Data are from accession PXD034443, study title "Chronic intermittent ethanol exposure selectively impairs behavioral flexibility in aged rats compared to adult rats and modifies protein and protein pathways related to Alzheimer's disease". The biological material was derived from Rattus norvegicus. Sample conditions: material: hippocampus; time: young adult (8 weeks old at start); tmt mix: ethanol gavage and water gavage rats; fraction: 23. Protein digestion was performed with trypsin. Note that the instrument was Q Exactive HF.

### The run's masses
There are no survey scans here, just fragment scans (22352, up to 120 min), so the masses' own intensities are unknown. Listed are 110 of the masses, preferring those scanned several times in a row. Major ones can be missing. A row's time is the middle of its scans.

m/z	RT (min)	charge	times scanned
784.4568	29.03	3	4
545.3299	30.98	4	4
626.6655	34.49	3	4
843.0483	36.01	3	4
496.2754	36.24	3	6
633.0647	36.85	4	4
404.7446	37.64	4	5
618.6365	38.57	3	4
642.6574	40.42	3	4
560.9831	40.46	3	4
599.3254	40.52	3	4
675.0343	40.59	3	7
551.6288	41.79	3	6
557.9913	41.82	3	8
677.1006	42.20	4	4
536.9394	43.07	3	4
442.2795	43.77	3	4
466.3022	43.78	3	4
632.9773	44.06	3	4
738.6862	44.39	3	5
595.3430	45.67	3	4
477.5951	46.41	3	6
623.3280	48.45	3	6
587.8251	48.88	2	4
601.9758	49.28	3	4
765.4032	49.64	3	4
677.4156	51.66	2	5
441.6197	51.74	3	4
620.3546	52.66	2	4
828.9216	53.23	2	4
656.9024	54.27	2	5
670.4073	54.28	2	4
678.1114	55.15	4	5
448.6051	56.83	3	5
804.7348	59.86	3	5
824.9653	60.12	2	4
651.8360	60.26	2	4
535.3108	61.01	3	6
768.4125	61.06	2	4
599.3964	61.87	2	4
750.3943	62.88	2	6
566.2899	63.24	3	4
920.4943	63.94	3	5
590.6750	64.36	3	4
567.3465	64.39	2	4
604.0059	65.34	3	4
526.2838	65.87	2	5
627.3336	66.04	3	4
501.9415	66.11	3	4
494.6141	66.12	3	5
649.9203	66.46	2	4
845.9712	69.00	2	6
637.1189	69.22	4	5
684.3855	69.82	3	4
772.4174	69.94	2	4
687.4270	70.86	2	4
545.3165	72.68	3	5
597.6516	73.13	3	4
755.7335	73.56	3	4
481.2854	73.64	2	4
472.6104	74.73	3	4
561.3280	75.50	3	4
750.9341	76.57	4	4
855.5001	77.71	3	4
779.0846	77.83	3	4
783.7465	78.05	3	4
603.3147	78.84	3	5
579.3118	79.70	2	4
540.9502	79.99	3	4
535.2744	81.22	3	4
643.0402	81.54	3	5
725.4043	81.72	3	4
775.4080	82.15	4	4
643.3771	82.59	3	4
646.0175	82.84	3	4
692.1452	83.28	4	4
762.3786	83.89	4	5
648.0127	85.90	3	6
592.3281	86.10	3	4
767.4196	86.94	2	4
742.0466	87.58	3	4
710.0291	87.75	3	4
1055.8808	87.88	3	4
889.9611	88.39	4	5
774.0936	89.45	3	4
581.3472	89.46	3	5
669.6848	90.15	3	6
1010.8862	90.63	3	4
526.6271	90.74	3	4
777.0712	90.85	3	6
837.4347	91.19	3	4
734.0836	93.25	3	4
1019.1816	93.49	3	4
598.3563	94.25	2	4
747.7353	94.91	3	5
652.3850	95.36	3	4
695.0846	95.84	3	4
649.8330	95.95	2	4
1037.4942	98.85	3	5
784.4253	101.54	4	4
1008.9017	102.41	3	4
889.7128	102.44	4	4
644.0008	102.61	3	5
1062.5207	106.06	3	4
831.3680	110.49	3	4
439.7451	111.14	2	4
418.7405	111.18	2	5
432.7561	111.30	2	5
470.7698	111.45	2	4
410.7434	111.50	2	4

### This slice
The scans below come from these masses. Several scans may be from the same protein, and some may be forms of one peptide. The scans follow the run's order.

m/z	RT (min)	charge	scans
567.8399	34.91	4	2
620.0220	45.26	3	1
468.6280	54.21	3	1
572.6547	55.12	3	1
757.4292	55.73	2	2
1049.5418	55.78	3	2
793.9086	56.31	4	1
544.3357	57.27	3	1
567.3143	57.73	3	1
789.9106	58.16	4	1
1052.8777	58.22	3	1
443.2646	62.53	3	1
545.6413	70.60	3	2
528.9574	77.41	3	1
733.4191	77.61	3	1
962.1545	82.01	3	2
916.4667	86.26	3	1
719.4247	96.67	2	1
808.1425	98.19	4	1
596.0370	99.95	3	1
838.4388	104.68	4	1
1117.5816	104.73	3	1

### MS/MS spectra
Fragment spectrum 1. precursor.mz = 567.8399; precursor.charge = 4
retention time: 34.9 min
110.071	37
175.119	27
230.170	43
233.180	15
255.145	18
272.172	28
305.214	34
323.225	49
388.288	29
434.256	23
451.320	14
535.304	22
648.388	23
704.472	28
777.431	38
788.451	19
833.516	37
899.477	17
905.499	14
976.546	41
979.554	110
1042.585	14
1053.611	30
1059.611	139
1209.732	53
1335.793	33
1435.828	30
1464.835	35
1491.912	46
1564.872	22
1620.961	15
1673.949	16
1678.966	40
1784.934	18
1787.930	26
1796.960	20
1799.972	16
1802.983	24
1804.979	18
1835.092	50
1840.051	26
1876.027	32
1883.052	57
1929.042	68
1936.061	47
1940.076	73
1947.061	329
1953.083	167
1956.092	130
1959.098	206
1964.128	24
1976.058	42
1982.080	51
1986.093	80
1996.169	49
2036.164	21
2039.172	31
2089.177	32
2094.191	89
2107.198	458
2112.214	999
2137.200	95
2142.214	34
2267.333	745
Interpreted peaks: y1 = 175.119; y2 = 272.172; y3 = 704.472; y4 = 833.516; y6 = 1059.611; y7 = 1491.912; y8 = 1620.961; y10 = 1835.092; b1 = 434.256; b2 = 535.304; b3 = 648.388; b4 = 777.431; b5 = 1209.732; b7 = 1435.828; b8 = 1564.872; y2-NH3 = 255.145; y6-NH3 = 1042.585; tag ion = 305.214
First choice: (+304.21)-ETIEK(+304.21)PEEK(+304.21)PR
Reliability: 0.90
Alternatives: none

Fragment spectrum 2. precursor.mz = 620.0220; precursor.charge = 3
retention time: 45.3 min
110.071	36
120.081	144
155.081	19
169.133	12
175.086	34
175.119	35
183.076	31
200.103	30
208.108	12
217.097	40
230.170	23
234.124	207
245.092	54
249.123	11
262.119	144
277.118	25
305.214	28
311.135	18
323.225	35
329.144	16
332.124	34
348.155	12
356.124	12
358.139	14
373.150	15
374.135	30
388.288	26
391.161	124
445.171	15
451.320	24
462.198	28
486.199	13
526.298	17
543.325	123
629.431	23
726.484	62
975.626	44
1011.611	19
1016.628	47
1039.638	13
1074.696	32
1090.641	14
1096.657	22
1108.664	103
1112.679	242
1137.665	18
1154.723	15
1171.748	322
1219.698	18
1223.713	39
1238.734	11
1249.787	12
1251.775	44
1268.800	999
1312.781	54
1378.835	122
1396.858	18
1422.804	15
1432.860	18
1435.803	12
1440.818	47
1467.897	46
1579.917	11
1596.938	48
Interpreted peaks: y1 = 175.119; y5 = 543.325; y6 = 975.626; y7 = 1074.696; y8 = 1171.748; y9 = 1268.800; y10 = 1396.858; y11 = 1467.897; y12 = 1596.938; b2 = 262.119; b3 = 391.161; b4 = 462.198; y5-NH3 = 526.298; y8-NH3 = 1154.723; y9-NH3 = 1251.775; y12-NH3 = 1579.917; b2-NH3 = 245.092; b3-H2O = 373.150; b3-NH3 = 374.135; b4-NH3 = 445.171; a2 = 234.124; internal PG = 155.081; internal AQ = 200.103; internal FE-CO = 249.123; internal FE = 277.118; internal EAQ-H2O = 311.135; internal EAQ = 329.144; internal FEA = 348.155; internal PVK(+304.21) = 629.431; internal PPVK(+304.21) = 726.484; imm F = 120.081; tag ion = 305.214
First choice: NFEAQPPVK(+304.21)PGLTR
Reliability: 0.99
Alternatives: none

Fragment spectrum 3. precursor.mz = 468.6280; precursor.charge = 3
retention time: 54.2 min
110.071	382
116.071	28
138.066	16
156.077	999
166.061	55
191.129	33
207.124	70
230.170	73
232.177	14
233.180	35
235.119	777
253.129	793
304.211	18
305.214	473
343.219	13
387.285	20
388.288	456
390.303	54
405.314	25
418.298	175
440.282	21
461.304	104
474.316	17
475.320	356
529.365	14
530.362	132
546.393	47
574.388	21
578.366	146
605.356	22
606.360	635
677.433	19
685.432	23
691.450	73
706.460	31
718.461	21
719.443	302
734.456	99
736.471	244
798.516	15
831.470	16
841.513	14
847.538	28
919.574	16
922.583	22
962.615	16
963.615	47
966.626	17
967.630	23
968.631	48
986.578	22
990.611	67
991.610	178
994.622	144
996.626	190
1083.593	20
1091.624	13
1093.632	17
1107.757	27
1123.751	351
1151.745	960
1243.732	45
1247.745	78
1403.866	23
Interpreted peaks: y6 = 685.432; y6²⁺ = 343.219; y9 = 986.578; b1 = 418.298; b2 = 475.320; b4 = 719.443; a1 = 390.303; a4 = 691.450; parent = 1403.866; tag ion = 305.214
First choice: (+304.21)-LGPFLLNAVR
Reliability: 0.75
Alternatives: none

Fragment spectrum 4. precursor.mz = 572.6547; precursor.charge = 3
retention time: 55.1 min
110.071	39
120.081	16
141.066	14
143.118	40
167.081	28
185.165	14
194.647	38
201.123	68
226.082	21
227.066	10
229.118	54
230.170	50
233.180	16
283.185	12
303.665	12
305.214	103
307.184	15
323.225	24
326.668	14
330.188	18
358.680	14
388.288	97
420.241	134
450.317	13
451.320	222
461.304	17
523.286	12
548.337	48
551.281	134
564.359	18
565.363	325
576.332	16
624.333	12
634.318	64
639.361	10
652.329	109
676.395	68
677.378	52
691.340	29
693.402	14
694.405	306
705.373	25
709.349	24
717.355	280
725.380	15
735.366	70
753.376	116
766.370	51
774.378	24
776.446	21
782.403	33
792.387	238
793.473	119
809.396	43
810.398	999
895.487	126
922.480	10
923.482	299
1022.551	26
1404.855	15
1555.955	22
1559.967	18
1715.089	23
Interpreted peaks: y1 = 451.320; y2 = 565.363; y2²⁺ = 283.185; y3 = 694.405; y4 = 793.473; b1 = 420.241; b2 = 551.281; b3 = 652.329; b4 = 753.376; b5 = 810.398; b6 = 923.482; b7 = 1022.551; y2-NH3 = 548.337; y3-H2O = 676.395; y3-NH3 = 677.378; y4-NH3 = 776.446; b3-H2O = 634.318; b4-H2O = 735.366; b5-H2O = 792.387; a2 = 523.286; a3 = 624.333; a4 = 725.380; a5 = 782.403; a6 = 895.487; internal VE-CO = 201.123; internal VE = 229.118; tag ion = 305.214
First choice: (+304.21)-DMTTGIVENK(+304.21)
Reliability: 0.99
Alternatives: none

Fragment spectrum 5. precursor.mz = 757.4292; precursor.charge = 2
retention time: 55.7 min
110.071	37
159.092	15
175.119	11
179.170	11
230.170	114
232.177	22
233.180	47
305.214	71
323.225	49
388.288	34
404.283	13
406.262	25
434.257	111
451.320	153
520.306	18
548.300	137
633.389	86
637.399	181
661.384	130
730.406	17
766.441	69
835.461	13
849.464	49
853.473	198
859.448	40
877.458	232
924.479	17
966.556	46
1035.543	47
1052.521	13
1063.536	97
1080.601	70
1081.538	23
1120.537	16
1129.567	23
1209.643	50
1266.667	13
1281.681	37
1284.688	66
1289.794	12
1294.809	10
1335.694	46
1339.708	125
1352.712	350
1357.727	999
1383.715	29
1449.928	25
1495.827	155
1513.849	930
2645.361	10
Interpreted peaks: y1 = 451.320; y2 = 637.399; y3 = 766.441; y4 = 853.473; y5 = 966.556; y6 = 1080.601; b1 = 434.257; b2 = 548.300; b3 = 661.384; b5 = 877.458; b6 = 1063.536; y4-H2O = 835.461; b4-H2O = 730.406; b5-H2O = 859.448; a1 = 406.262; a2 = 520.306; a3 = 633.389; a5 = 849.464; a6 = 1035.543; parent = 1513.849; imm W = 159.092; tag ion = 305.214
First choice: (+304.21)-ENISEWK(+304.21)
Reliability: 0.99
Alternatives: none

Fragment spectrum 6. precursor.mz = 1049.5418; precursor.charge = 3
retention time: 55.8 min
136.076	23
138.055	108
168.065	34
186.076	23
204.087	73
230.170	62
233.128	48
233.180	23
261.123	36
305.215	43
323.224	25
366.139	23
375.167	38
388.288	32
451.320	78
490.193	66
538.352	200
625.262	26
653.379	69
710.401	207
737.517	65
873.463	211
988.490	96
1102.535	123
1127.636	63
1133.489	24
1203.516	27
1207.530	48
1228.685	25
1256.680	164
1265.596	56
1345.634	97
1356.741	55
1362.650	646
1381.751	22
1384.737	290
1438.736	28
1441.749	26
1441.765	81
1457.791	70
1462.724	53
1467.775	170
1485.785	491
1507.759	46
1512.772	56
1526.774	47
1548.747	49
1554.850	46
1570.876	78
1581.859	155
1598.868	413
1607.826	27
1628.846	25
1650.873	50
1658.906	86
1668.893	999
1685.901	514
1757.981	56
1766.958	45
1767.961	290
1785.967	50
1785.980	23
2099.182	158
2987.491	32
Interpreted peaks: y1 = 451.320; y2 = 538.352; y3 = 653.379; y4 = 710.401; y5 = 873.463; y6 = 988.490; y7 = 1102.535; y8 = 1265.596; y9 = 1362.650; y11 = 1548.747; b1 = 737.517; b4 = 1127.636; b5 = 1256.680; b6 = 1384.737; b7 = 1485.785; b8 = 1598.868; b9 = 1685.901; y9-NH3 = 1345.634; b7-H2O = 1467.775; b10-H2O = 1766.958; a5 = 1228.685; a6 = 1356.741; a7 = 1457.791; a8 = 1570.876; internal PY-CO = 233.128; internal PY = 261.123; internal PYN = 375.167; internal PYND = 490.193; imm Y = 136.076; tag ion = 305.215
First choice: (+304.21)-K(+304.21)TC(+57.02)EEQTLSVPYNDYGDSK(+304.21)
Reliability: 0.99
Alternatives: none

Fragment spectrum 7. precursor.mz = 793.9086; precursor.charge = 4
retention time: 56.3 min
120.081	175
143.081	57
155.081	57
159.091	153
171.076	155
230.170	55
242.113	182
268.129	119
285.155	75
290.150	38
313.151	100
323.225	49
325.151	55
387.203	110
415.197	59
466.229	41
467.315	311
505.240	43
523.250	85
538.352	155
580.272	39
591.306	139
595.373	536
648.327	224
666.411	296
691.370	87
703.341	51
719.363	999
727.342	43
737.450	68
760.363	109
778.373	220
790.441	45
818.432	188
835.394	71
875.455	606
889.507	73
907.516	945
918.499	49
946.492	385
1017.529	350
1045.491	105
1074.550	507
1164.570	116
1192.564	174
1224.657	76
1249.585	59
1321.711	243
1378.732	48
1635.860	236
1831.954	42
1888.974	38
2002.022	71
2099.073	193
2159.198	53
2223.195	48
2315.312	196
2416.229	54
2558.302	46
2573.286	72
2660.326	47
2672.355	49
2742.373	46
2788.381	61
Interpreted peaks: no assignments
First choice: none found

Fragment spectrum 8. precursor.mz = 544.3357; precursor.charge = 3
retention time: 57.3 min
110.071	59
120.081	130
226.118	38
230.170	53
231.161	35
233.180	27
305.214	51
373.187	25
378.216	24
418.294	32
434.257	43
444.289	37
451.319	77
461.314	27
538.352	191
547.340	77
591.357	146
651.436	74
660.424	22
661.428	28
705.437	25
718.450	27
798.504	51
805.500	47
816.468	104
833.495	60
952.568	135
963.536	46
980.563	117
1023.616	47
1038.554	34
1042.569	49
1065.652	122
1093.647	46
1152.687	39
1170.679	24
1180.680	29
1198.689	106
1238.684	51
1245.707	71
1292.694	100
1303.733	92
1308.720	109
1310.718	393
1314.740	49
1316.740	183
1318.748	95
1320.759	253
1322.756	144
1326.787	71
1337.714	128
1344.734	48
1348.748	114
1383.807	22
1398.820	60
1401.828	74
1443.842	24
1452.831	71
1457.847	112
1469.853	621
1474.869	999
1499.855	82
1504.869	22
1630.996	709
Interpreted peaks: y1 = 451.319; y2 = 538.352; y3 = 651.436; y4 = 798.504; y6 = 1023.616; y7 = 1170.679; b1 = 461.314; b1²⁺ = 231.161; b3 = 705.437; b4 = 833.495; b5 = 980.563; b6 = 1093.647; b7 = 1180.680; b2-NH3 = 591.357; b4-NH3 = 816.468; b5-NH3 = 963.536; a4 = 805.500; a5 = 952.568; a6 = 1065.652; a7 = 1152.687; parent = 1630.996; imm F = 120.081; tag ion = 305.214
First choice: (+304.21)-RFPQFISK(+304.21)
Reliability: 0.99
Alternatives: none

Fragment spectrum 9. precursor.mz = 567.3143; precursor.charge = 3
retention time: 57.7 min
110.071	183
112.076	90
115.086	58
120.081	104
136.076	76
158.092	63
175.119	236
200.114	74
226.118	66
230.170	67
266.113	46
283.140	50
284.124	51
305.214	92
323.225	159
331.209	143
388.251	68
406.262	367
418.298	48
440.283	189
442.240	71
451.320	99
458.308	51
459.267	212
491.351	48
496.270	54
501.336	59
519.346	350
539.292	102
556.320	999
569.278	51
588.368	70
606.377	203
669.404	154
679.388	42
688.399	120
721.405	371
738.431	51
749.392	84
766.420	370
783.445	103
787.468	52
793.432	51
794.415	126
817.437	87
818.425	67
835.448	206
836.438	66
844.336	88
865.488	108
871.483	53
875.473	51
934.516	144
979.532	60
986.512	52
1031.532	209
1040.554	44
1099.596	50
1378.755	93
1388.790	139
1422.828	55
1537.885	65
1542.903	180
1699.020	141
Interpreted peaks: y1 = 175.119; y3 = 331.209; y4 = 459.267; y5 = 556.320; y6 = 669.404; y7 = 766.420; y8 = 865.488; y9 = 979.532; b1 = 406.262; b2 = 519.346; b3 = 606.377; b4 = 721.405; b5 = 835.448; b6 = 934.516; b7 = 1031.532; y1-NH3 = 158.092; y4-NH3 = 442.240; y5-NH3 = 539.292; y7-NH3 = 749.392; b2-H2O = 501.336; b3-H2O = 588.368; b5-H2O = 817.437; b5-NH3 = 818.425; a2 = 491.351; internal PQ = 226.118; internal PQG = 283.140; tag ion = 305.214
First choice: (+304.21)-TLSDNVN(-17.03)LPQGVR
Reliability: 0.75
Alternatives: none

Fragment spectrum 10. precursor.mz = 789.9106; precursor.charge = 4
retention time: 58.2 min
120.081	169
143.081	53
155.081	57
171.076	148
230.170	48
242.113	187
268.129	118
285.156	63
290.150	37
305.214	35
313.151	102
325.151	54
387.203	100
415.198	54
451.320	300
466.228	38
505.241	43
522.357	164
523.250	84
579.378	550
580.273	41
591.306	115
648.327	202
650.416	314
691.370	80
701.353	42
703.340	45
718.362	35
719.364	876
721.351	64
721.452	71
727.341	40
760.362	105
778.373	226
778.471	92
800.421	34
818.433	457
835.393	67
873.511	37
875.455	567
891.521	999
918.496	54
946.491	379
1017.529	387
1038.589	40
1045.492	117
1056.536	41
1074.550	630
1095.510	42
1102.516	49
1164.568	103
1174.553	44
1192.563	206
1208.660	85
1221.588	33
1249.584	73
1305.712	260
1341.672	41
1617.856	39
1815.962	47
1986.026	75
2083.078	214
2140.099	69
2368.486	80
Interpreted peaks: y1 = 451.320; y2 = 522.357; y3 = 579.378; y4 = 650.416; y5 = 721.452; y6 = 778.471; y7 = 891.521; y8 = 1038.589; y10 = 1208.660; y11 = 1305.712; y15 = 1617.856; y17 = 1815.962; y19 = 1986.026; y20 = 2083.078; y21 = 2140.099; b3 = 591.306; b4 = 648.327; b5 = 719.364; b6 = 818.433; b7 = 875.455; b8 = 946.491; b9 = 1017.529; b10 = 1074.550; b13 = 1341.672; b5-H2O = 701.353; b6-H2O = 800.421; b10-H2O = 1056.536; a5 = 691.370; a8 = 918.496; internal AA = 143.081; internal GP = 155.081; internal P(+15.99)G = 171.076; internal P(+15.99)GA = 242.113; internal GPP(+15.99) = 268.129; internal GAVG = 285.156; internal GPTG = 313.151; internal GPP(+15.99)G = 325.151; internal PP(+15.99)GF = 415.198; internal PP(+15.99)GPT = 466.228; internal PP(+15.99)GPTG = 523.250; imm F = 120.081; tag ion = 305.214
First choice: (+304.21)-GNDGAVGAAGPP(+15.99)GPTGPTGPP(+15.99)GFP(+15.99)GAAGAK(+304.21)
Reliability: 0.70
Alternatives: none

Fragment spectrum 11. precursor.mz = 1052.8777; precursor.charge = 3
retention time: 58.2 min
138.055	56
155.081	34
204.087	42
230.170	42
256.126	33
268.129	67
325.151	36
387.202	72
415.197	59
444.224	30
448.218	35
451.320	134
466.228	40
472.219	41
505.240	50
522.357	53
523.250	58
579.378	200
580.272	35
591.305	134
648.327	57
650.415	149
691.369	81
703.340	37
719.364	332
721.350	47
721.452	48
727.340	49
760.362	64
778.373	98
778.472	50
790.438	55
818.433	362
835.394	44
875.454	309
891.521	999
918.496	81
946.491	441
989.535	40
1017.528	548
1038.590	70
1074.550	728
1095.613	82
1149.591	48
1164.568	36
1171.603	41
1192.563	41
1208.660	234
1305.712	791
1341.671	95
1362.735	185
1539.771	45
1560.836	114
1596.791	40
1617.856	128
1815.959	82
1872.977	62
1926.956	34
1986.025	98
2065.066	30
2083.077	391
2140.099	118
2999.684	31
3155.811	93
Interpreted peaks: y1 = 451.320; y2 = 522.357; y3 = 579.378; y4 = 650.415; y5 = 721.452; y6 = 778.472; y7 = 891.521; y8 = 1038.590; y9 = 1095.613; y10 = 1208.660; y11 = 1305.712; y12 = 1362.735; y14 = 1560.836; y15 = 1617.856; y17 = 1815.959; y18 = 1872.977; y19 = 1986.025; y20 = 2083.077; y21 = 2140.099; b3 = 591.305; b4 = 648.327; b5 = 719.364; b6 = 818.433; b7 = 875.454; b8 = 946.491; b9 = 1017.528; b10 = 1074.550; b11 = 1171.603; b13 = 1341.671; b15 = 1539.771; b16 = 1596.791; y20-H2O = 2065.066; a5 = 691.369; a6 = 790.438; a8 = 918.496; a9 = 989.535; internal GP = 155.081; internal GPP(+15.99) = 268.129; internal GPP(+15.99)G = 325.151; internal PP(+15.99)GF = 415.197; internal PP(+15.99)GPT = 466.228; internal PP(+15.99)GPTG = 523.250
First choice: (+304.21)-GNDGAVGAAGPP(+15.99)GPTGPTGPP(+15.99)GFP(+15.99)GAAGAK(+304.21)
Reliability: 0.90
Alternatives: none

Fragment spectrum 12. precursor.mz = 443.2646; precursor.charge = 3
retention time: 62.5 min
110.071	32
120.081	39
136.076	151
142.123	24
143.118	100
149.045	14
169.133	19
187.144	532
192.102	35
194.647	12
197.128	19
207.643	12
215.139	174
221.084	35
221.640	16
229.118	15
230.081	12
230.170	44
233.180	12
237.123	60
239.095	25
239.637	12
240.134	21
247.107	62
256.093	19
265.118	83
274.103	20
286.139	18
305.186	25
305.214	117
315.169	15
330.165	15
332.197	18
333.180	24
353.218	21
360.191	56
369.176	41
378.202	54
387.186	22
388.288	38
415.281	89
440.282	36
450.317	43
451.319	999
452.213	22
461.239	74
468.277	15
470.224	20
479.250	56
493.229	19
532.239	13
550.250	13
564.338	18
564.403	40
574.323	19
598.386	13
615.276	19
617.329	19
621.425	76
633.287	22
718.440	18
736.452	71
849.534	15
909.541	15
Interpreted peaks: y1 = 451.319; y2 = 564.403; y3 = 621.425; y4 = 736.452; y5 = 849.534; b2 = 215.139; b3 = 378.202; b4 = 479.250; y4-H2O = 718.440; b2-H2O = 197.128; b3-H2O = 360.191; b4-H2O = 461.239; b5-H2O = 574.323; a2 = 187.144; internal ID = 229.118; internal YT-CO = 237.123; internal YT-H2O = 247.107; internal YT = 265.118; internal IDG = 286.139; internal TID = 330.165; internal TIDG = 387.186; internal YTID = 493.229; imm Y = 136.076; tag ion = 305.214
First choice: TIYTIDGLK(+304.21)
Reliability: 0.99
Alternatives: none

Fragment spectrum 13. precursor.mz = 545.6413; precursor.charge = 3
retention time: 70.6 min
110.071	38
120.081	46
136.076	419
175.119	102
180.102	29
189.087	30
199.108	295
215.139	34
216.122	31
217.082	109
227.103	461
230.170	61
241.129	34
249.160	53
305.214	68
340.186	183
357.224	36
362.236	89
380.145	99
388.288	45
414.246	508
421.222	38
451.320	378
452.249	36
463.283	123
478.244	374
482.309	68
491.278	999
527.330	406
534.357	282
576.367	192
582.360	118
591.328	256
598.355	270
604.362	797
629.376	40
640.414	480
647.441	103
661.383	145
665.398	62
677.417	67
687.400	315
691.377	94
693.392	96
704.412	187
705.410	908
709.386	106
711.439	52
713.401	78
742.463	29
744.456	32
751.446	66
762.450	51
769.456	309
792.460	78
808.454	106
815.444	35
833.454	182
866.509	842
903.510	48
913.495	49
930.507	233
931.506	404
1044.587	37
Interpreted peaks: y1 = 175.119; y3 = 421.222; y4 = 478.244; y5 = 591.328; y6 = 704.412; y7 = 833.454; y8 = 930.507; b1 = 362.236; b2 = 491.278; b3 = 604.362; b4 = 705.410; b6 = 931.506; b7 = 1044.587; y3-CH4SO = 357.224; y4-CH4SO = 414.246; y5-CH4SO = 527.330; y6-CH4SO = 640.414; y7-CH4SO = 769.456; y7-H2O = 815.444; y8-CH4SO = 866.509; b4-H2O = 687.400; b6-H2O = 913.495; a2 = 463.283; a3 = 576.367; a4 = 677.417; a6 = 903.510; internal TP = 199.108; internal IT = 215.139; internal PE = 227.103; internal PEL = 340.186; tag ion = 305.214
First choice: (+304.21)-GEITPELLGVM(+15.99)R
Reliability: 0.99
Alternatives: none

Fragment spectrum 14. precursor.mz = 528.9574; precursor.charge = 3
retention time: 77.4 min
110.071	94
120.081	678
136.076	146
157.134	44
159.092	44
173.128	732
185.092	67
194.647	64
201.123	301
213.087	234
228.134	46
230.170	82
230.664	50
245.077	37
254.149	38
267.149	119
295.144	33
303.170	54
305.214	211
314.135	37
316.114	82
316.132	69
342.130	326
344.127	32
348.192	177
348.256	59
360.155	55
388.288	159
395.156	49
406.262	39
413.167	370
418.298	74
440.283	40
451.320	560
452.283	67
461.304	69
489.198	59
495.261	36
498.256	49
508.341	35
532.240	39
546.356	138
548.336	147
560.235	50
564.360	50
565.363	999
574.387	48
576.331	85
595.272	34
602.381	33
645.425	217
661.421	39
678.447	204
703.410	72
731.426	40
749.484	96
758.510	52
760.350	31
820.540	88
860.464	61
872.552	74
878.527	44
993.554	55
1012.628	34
Interpreted peaks: no assignments
First choice: not identified

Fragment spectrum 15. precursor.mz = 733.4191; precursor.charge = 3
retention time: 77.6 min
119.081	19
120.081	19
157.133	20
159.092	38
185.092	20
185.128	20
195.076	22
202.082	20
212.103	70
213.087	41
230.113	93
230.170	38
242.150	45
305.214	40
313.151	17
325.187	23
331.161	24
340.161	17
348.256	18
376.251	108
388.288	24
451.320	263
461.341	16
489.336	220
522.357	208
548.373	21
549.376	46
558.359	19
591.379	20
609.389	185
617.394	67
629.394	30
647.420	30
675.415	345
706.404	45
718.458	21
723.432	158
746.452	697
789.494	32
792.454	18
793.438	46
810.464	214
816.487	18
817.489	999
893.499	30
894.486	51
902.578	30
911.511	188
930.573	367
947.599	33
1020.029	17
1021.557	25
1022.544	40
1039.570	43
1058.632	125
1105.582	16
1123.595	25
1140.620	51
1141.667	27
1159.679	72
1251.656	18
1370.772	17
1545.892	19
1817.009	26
Interpreted peaks: y1 = 451.320; y2 = 522.357; y3 = 609.389; y4 = 723.432; y5 = 810.464; y6 = 911.511; y7 = 1039.570; y8 = 1140.620; b1 = 376.251; b2 = 489.336; b3 = 675.415; b4 = 746.452; b5 = 817.489; b6 = 930.573; b7 = 1058.632; b8 = 1159.679; y3-H2O = 591.379; y4-NH3 = 706.404; y5-H2O = 792.454; y5-NH3 = 793.438; y6-H2O = 893.499; y6-NH3 = 894.486; y7-H2O = 1021.557; y7-NH3 = 1022.544; y8-NH3 = 1123.595; y9-NH3 = 1251.656; b8-H2O = 1141.667; b10-H2O = 1370.772; a1 = 348.256; a2 = 461.341; a3 = 647.420; a4 = 718.458; a5 = 789.494; a6 = 902.578; internal AL-CO = 157.133; internal AL = 185.128; internal SN = 202.082; internal QT-H2O = 212.103; internal QT = 230.113; internal LQ = 242.150; internal TQT-H2O = 313.151; internal TQT = 331.161; imm W = 159.092; tag ion = 305.214
First choice: (+304.21)-AIWAALQTQTSNSAK(+304.21)
Reliability: 0.99
Alternatives: none

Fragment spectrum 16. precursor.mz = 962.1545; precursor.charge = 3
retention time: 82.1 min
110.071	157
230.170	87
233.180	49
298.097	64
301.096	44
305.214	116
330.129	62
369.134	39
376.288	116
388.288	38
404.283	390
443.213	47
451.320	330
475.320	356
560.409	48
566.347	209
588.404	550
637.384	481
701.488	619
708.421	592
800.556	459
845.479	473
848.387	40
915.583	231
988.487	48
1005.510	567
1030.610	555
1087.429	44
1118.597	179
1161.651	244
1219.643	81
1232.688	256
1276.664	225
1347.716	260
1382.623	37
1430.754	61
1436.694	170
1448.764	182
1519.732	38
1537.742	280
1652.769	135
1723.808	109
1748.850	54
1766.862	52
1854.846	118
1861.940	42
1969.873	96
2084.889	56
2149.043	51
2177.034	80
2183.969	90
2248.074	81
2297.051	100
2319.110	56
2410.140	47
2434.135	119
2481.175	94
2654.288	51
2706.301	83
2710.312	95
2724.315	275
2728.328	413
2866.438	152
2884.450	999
Interpreted peaks: y1 = 451.320; y2 = 566.347; y3 = 637.384; y4 = 708.421; y5 = 845.479; y6 = 1005.510; y7 = 1118.597; y8 = 1219.643; y9 = 1276.664; y10 = 1436.694; y11 = 1537.742; y12 = 1652.769; y13 = 1723.808; y14 = 1854.846; y15 = 1969.873; y16 = 2084.889; y17 = 2183.969; y18 = 2297.051; y19 = 2410.140; y20 = 2481.175; b1 = 404.283; b2 = 475.320; b3 = 588.404; b4 = 701.488; b5 = 800.556; b6 = 915.583; b7 = 1030.610; b8 = 1161.651; b9 = 1232.688; b10 = 1347.716; b11 = 1448.764; b14 = 1766.862; b17 = 2177.034; b18 = 2248.074; b19 = 2319.110; b20 = 2434.135; y6-NH3 = 988.487; y11-H2O = 1519.732; b11-H2O = 1430.754; b14-H2O = 1748.850; b15-H2O = 1861.940; a1 = 376.288; a3 = 560.409; a17 = 2149.043; parent = 2884.450; internal C(+57.02)H = 298.097; internal VDD = 330.129; internal C(+57.02)HA = 369.134; internal LVDD = 443.213; imm H = 110.071; tag ion = 305.214
First choice: (+304.21)-VAILVDDMADTC(+57.02)GTIC(+57.02)HAADK(+304.21)
Reliability: 0.99
Alternatives: none

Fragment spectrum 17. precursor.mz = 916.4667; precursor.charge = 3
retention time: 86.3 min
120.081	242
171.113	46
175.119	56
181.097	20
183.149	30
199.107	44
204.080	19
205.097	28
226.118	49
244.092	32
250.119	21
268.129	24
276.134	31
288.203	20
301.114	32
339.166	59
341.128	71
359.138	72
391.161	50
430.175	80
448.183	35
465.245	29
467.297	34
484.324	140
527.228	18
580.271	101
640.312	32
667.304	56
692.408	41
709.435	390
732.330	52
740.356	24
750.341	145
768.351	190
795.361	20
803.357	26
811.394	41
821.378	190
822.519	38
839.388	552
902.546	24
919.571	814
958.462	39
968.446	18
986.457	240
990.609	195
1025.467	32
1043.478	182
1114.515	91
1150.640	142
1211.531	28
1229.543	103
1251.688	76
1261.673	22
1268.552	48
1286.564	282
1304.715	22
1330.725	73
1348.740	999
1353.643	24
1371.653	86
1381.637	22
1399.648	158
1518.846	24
Interpreted peaks: y1 = 175.119; y2 = 288.203; y4 = 484.324; y6 = 709.435; y7 = 822.519; y8 = 919.571; y9 = 990.609; y10 = 1150.640; y11 = 1251.688; y12 = 1348.740; y14 = 1518.846; b1 = 465.245; b2 = 580.271; b3 = 667.304; b4 = 768.351; b5 = 839.388; b6 = 986.457; b7 = 1043.478; b8 = 1114.515; b9 = 1229.543; b10 = 1286.564; b11 = 1399.648; y4-NH3 = 467.297; y6-NH3 = 692.408; y8-NH3 = 902.546; y12-H2O = 1330.725; b4-H2O = 750.341; b5-H2O = 821.378; b6-H2O = 968.446; b7-H2O = 1025.467; b9-H2O = 1211.531; b10-H2O = 1268.552; b11-H2O = 1381.637; a4 = 740.356; a5 = 811.394; a6 = 958.462; a11 = 1371.653; internal GL = 171.113; internal PT-H2O = 181.097; internal PT = 199.107; internal FG = 205.097; internal PQ = 226.118; internal GAD = 244.092; internal AFG = 276.134; internal GADG = 301.114; internal PTC(+57.02)-H2O = 341.128; internal PTC(+57.02) = 359.138; internal FGAD = 391.161; internal PTC(+57.02)A = 430.175; internal PTC(+57.02)AP = 527.228; internal PTC(+57.02)APL = 640.312; imm F = 120.081
First choice: (+304.21)-C(+57.02)DSTAFGADGLPTC(+57.02)APLPQPVLR
Reliability: 0.99
Alternatives: none

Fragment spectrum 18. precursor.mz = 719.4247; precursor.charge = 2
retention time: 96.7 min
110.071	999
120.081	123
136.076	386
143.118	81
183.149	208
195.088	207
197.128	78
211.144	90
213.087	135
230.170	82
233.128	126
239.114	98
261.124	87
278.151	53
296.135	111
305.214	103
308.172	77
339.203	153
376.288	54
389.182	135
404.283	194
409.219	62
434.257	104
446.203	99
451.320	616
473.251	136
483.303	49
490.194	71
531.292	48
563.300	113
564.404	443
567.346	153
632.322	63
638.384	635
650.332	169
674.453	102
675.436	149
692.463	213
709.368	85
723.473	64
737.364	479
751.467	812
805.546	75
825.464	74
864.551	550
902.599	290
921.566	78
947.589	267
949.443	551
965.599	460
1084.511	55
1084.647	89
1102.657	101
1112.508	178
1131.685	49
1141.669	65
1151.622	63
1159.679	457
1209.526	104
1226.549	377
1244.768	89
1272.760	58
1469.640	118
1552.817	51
Interpreted peaks: y4 = 473.251; b1 = 404.283; b2 = 567.346; b3 = 638.384; b4 = 751.467; b5 = 864.551; b6 = 965.599; b7 = 1102.657; b8 = 1159.679; b9 = 1272.760; b6-H2O = 947.589; b7-H2O = 1084.647; b8-H2O = 1141.669; a1 = 376.288; a4 = 723.473; a8 = 1131.685; a9 = 1244.768; internal HG = 195.088; internal TH = 239.114; internal THG = 296.135; internal HGI = 308.172; internal LTHG = 409.219; imm H = 110.071; imm F = 120.081; imm Y = 136.076; tag ion = 305.214
First choice: (+304.21)-VYAILTHGIF
Reliability: 0.99
Alternatives: none

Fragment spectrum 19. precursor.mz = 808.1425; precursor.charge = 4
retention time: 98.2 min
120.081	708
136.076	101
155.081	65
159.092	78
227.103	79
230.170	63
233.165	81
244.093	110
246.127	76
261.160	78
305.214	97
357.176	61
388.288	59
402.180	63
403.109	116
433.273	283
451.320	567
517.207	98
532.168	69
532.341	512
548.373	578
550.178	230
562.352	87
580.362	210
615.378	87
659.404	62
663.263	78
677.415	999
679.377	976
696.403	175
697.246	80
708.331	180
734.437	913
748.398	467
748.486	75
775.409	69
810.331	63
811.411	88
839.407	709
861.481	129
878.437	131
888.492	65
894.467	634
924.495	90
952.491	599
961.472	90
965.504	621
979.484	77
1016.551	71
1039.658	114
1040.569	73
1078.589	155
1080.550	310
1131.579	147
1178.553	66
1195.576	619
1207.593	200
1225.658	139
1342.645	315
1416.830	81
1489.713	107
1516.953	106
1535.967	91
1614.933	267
Interpreted peaks: y1 = 451.320; y2 = 580.362; y3 = 677.415; y4 = 734.437; y5 = 894.467; y6 = 965.504; y7 = 1078.589; y8 = 1225.658; b1 = 433.273; b2 = 532.341; b3 = 679.377; b4 = 839.407; b5 = 952.491; b6 = 1080.550; b7 = 1195.576; b8 = 1342.645; b9 = 1489.713; y2-H2O = 562.352; y3-H2O = 659.404; b3-CH4SO = 615.378; b4-CH4SO = 775.409; b5-CH4SO = 888.492; b6-CH4SO = 1016.551; b7-CH4SO = 1131.579; b7-NH3 = 1178.553; a4 = 811.411; a5 = 924.495; internal GP = 155.081; internal PE = 227.103; internal IF-CO = 233.165; internal QD = 244.093; internal IF = 261.160; internal LQD = 357.176; internal C(+57.02)LQ = 402.180; internal GDDD = 403.109; internal C(+57.02)LQD = 517.207; imm F = 120.081; tag ion = 305.214
First choice: (+304.21)-QVM(+15.99)C(+57.02)LQDFFGDDDIFIAC(+57.02)GPEK(+304.21)
Reliability: 0.99
Alternatives: none

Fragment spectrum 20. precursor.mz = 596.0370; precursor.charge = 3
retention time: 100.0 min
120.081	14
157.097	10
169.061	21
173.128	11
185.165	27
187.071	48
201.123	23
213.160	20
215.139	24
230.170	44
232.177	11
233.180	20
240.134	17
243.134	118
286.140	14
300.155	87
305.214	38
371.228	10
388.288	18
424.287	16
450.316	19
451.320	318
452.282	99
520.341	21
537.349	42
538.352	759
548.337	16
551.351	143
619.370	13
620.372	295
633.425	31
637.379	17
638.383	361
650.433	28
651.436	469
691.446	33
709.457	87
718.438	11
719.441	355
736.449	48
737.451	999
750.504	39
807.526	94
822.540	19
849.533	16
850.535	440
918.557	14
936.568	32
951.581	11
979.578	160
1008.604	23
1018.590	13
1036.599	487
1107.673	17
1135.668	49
Interpreted peaks: y1 = 451.320; y2 = 538.352; y3 = 651.436; y4 = 750.504; y5 = 807.526; y6 = 936.568; b1 = 452.282; b2 = 551.351; b3 = 638.383; b4 = 737.451; b5 = 850.535; b6 = 979.578; b7 = 1036.599; b8 = 1135.668; y2-H2O = 520.341; y3-H2O = 633.425; y6-H2O = 918.557; b3-H2O = 620.372; b4-H2O = 719.441; b7-H2O = 1018.590; a1 = 424.287; a4 = 709.457; a5 = 822.540; a6 = 951.581; a7 = 1008.604; a8 = 1107.673; internal GV = 157.097; internal EG-H2O = 169.061; internal LS-CO = 173.128; internal VL-CO = 185.165; internal EG = 187.071; internal LS = 201.123; internal VL = 213.160; internal LE-CO = 215.139; internal LE = 243.134; internal EGV = 286.140; internal LEG = 300.155; imm F = 120.081; tag ion = 305.214
First choice: (+304.21)-FVSVLEGVLSK(+304.21)
Reliability: 0.99
Alternatives: none

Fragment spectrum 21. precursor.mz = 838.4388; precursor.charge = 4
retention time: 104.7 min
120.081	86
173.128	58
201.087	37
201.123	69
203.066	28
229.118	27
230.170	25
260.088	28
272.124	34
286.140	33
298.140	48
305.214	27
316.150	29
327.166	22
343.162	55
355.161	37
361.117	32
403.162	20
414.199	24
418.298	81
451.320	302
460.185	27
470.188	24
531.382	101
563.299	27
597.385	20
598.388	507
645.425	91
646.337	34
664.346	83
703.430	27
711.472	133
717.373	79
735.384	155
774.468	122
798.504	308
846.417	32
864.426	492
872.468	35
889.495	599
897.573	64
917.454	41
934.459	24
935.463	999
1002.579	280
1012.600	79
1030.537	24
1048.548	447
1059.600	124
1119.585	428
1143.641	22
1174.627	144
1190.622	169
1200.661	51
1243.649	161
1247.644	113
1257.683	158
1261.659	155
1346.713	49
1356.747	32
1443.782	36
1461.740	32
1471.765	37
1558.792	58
Interpreted peaks: y1 = 451.320; y2 = 598.388; y3 = 711.472; y4 = 798.504; y5 = 897.573; y6 = 1012.600; y7 = 1143.641; y8 = 1200.661; y9 = 1257.683; y10 = 1356.747; y11 = 1443.782; b2 = 563.299; b3 = 664.346; b4 = 735.384; b5 = 864.426; b6 = 935.463; b7 = 1048.548; b8 = 1119.585; b9 = 1190.622; b10 = 1247.644; b11 = 1346.713; b12 = 1461.740; b3-H2O = 646.337; b4-H2O = 717.373; b5-H2O = 846.417; b6-H2O = 917.454; b7-H2O = 1030.537; internal SL-CO = 173.128; internal AE = 201.087; internal SL = 201.123; internal DI = 229.118; internal AEA = 272.124; internal DIG = 286.140; internal AGVD = 343.162; internal GGMD = 361.117; internal GMDV = 403.162; imm F = 120.081; tag ion = 305.214
First choice: (+304.21)-EETAEALAAGVDIGEFSVGGMDVSLFK(+304.21)
Reliability: 0.99
Alternatives: none

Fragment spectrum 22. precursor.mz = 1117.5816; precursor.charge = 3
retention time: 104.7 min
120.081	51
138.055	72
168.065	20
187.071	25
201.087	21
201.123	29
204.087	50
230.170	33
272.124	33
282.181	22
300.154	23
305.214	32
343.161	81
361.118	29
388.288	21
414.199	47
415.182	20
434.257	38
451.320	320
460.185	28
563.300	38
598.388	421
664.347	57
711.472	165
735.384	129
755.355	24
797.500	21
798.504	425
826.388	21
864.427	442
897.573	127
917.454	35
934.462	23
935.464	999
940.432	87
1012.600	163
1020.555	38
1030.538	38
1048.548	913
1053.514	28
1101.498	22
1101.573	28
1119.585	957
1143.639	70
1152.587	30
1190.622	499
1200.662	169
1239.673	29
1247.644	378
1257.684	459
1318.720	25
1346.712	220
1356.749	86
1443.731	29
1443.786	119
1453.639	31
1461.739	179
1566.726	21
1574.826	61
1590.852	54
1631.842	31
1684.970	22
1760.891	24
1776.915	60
The same neutral mass as scan 21, in a different charge state and at about the same time. The peaks in common include scan 21's y4, y5, y6, y7, y8, y9, y10 and y11.
Interpreted peaks: y1 = 451.320; y2 = 598.388; y3 = 711.472; y4 = 798.504; y5 = 897.573; y6 = 1012.600; y7 = 1143.639; y8 = 1200.662; y9 = 1257.684; y10 = 1356.749; y11 = 1443.786; y12 = 1590.852; y14 = 1776.915; b1 = 434.257; b2 = 563.300; b3 = 664.347; b4 = 735.384; b5 = 864.427; b6 = 935.464; b7 = 1048.548; b8 = 1119.585; b9 = 1190.622; b10 = 1247.644; b11 = 1346.712; b12 = 1461.739; b13 = 1574.826; b14 = 1631.842; b15 = 1760.891; y9-H2O = 1239.673; b6-H2O = 917.454; b7-H2O = 1030.538; b8-H2O = 1101.573; b12-H2O = 1443.731; a7 = 1020.555; a11 = 1318.720; internal GE = 187.071; internal AE = 201.087; internal SL = 201.123; internal AEA = 272.124; internal IGE = 300.154; internal AGVD = 343.161; internal GGMD = 361.118; internal DIGE = 415.182; imm F = 120.081; tag ion = 305.214
First choice: (+304.21)-EETAEALAAGVDIGEFSVGGMDVSLFK(+304.21)
Reliability: 0.99
Alternatives: none

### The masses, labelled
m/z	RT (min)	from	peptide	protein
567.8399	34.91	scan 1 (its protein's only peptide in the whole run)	(+304.21)-ETIEK(+304.21)PEEK(+304.21)PR	Prrc2c (rests on one peptide)
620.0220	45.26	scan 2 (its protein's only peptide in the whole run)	NFEAQPPVK(+304.21)PGLTR	Sash1 (rests on one peptide)
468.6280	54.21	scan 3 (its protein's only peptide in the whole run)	(+304.21)-LGPFLLNAVR (uncertain)	Tcaf1, if the peptide is right (rests on one peptide)
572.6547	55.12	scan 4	(+304.21)-DMTTGIVENK(+304.21)	Gnaz
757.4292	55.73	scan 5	(+304.21)-ENISEWK(+304.21)	a variant or close relative of Prps1
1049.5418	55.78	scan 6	(+304.21)-K(+304.21)TC(+57.02)EEQTLSVPYNDYGDSK(+304.21)	Astn1
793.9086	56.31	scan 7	no label	-
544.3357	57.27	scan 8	(+304.21)-RFPQFISK(+304.21)	Cadps2
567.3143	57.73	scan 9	(+304.21)-TLSDNVN(-17.03)LPQGVR (uncertain)	Dclk1, if the peptide is right
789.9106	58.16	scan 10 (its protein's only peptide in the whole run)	(+304.21)-GNDGAVGAAGPP(+15.99)GPTGPTGPP(+15.99)GFP(+15.99)GAAGAK(+304.21) (uncertain)	Col1a1, if the peptide is right (rests on one peptide)
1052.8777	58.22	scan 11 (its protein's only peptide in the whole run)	(+304.21)-GNDGAVGAAGPP(+15.99)GPTGPTGPP(+15.99)GFP(+15.99)GAAGAK(+304.21)	Col1a1 (rests on one peptide)
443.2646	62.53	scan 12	TIYTIDGLK(+304.21)	Dclk1
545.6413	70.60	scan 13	(+304.21)-GEITPELLGVM(+15.99)R	Gnaz
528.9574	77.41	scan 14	no label	-
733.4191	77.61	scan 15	(+304.21)-AIWAALQTQTSNSAK(+304.21)	Uggt1
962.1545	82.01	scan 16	(+304.21)-VAILVDDMADTC(+57.02)GTIC(+57.02)HAADK(+304.21)	Prps1 (or a close relative)
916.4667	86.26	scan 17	(+304.21)-C(+57.02)DSTAFGADGLPTC(+57.02)APLPQPVLR	Astn1
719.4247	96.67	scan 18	(+304.21)-VYAILTHGIF	Prps1 (or a close relative)
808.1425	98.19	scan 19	(+304.21)-QVM(+15.99)C(+57.02)LQDFFGDDDIFIAC(+57.02)GPEK(+304.21)	Dclk1
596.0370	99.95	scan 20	(+304.21)-FVSVLEGVLSK(+304.21)	Cadps2
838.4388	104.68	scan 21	(+304.21)-EETAEALAAGVDIGEFSVGGMDVSLFK(+304.21)	Uggt1
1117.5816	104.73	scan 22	(+304.21)-EETAEALAAGVDIGEFSVGGMDVSLFK(+304.21)	Uggt1

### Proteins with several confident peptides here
- Scans 4 and 13: 2 peptides of Guanine nucleotide-binding protein G(z) subunit alpha (Gnaz, P19627). These scans cover residues 118-129 and 180-189 of its 355 residues.
- Scans 5, 16 and 18: 3 peptides of Ribose-phosphate pyrophosphokinase 1 (Prps1, P60892) or of its close relatives.
- Scans 6 and 17: 2 peptides of RCG46046 (Astn1, A6ID38). These scans cover residues 1013-1035 and 1282-1300 of its 1302 residues.
- Scans 8 and 20: 2 peptides of Calcium dependent secretion activator 2 (Cadps2, A0A8I6GDI0). These scans cover residues 295-302 and 1141-1151 of its 1307 residues.
- Scans 12 and 19: 2 peptides of Serine/threonine-protein kinase DCLK1 (Dclk1, A0A8I5ZWQ8). These scans cover residues 107-115 and 241-262 of its 756 residues. Scan 9 may belong here too.
- Scans 15, 21 and 22: 2 peptides of UDP-glucose:glycoprotein glucosyltransferase 1 (Uggt1, Q9JLA3). These scans cover residues 813-827 and 836-862 of its 1551 residues.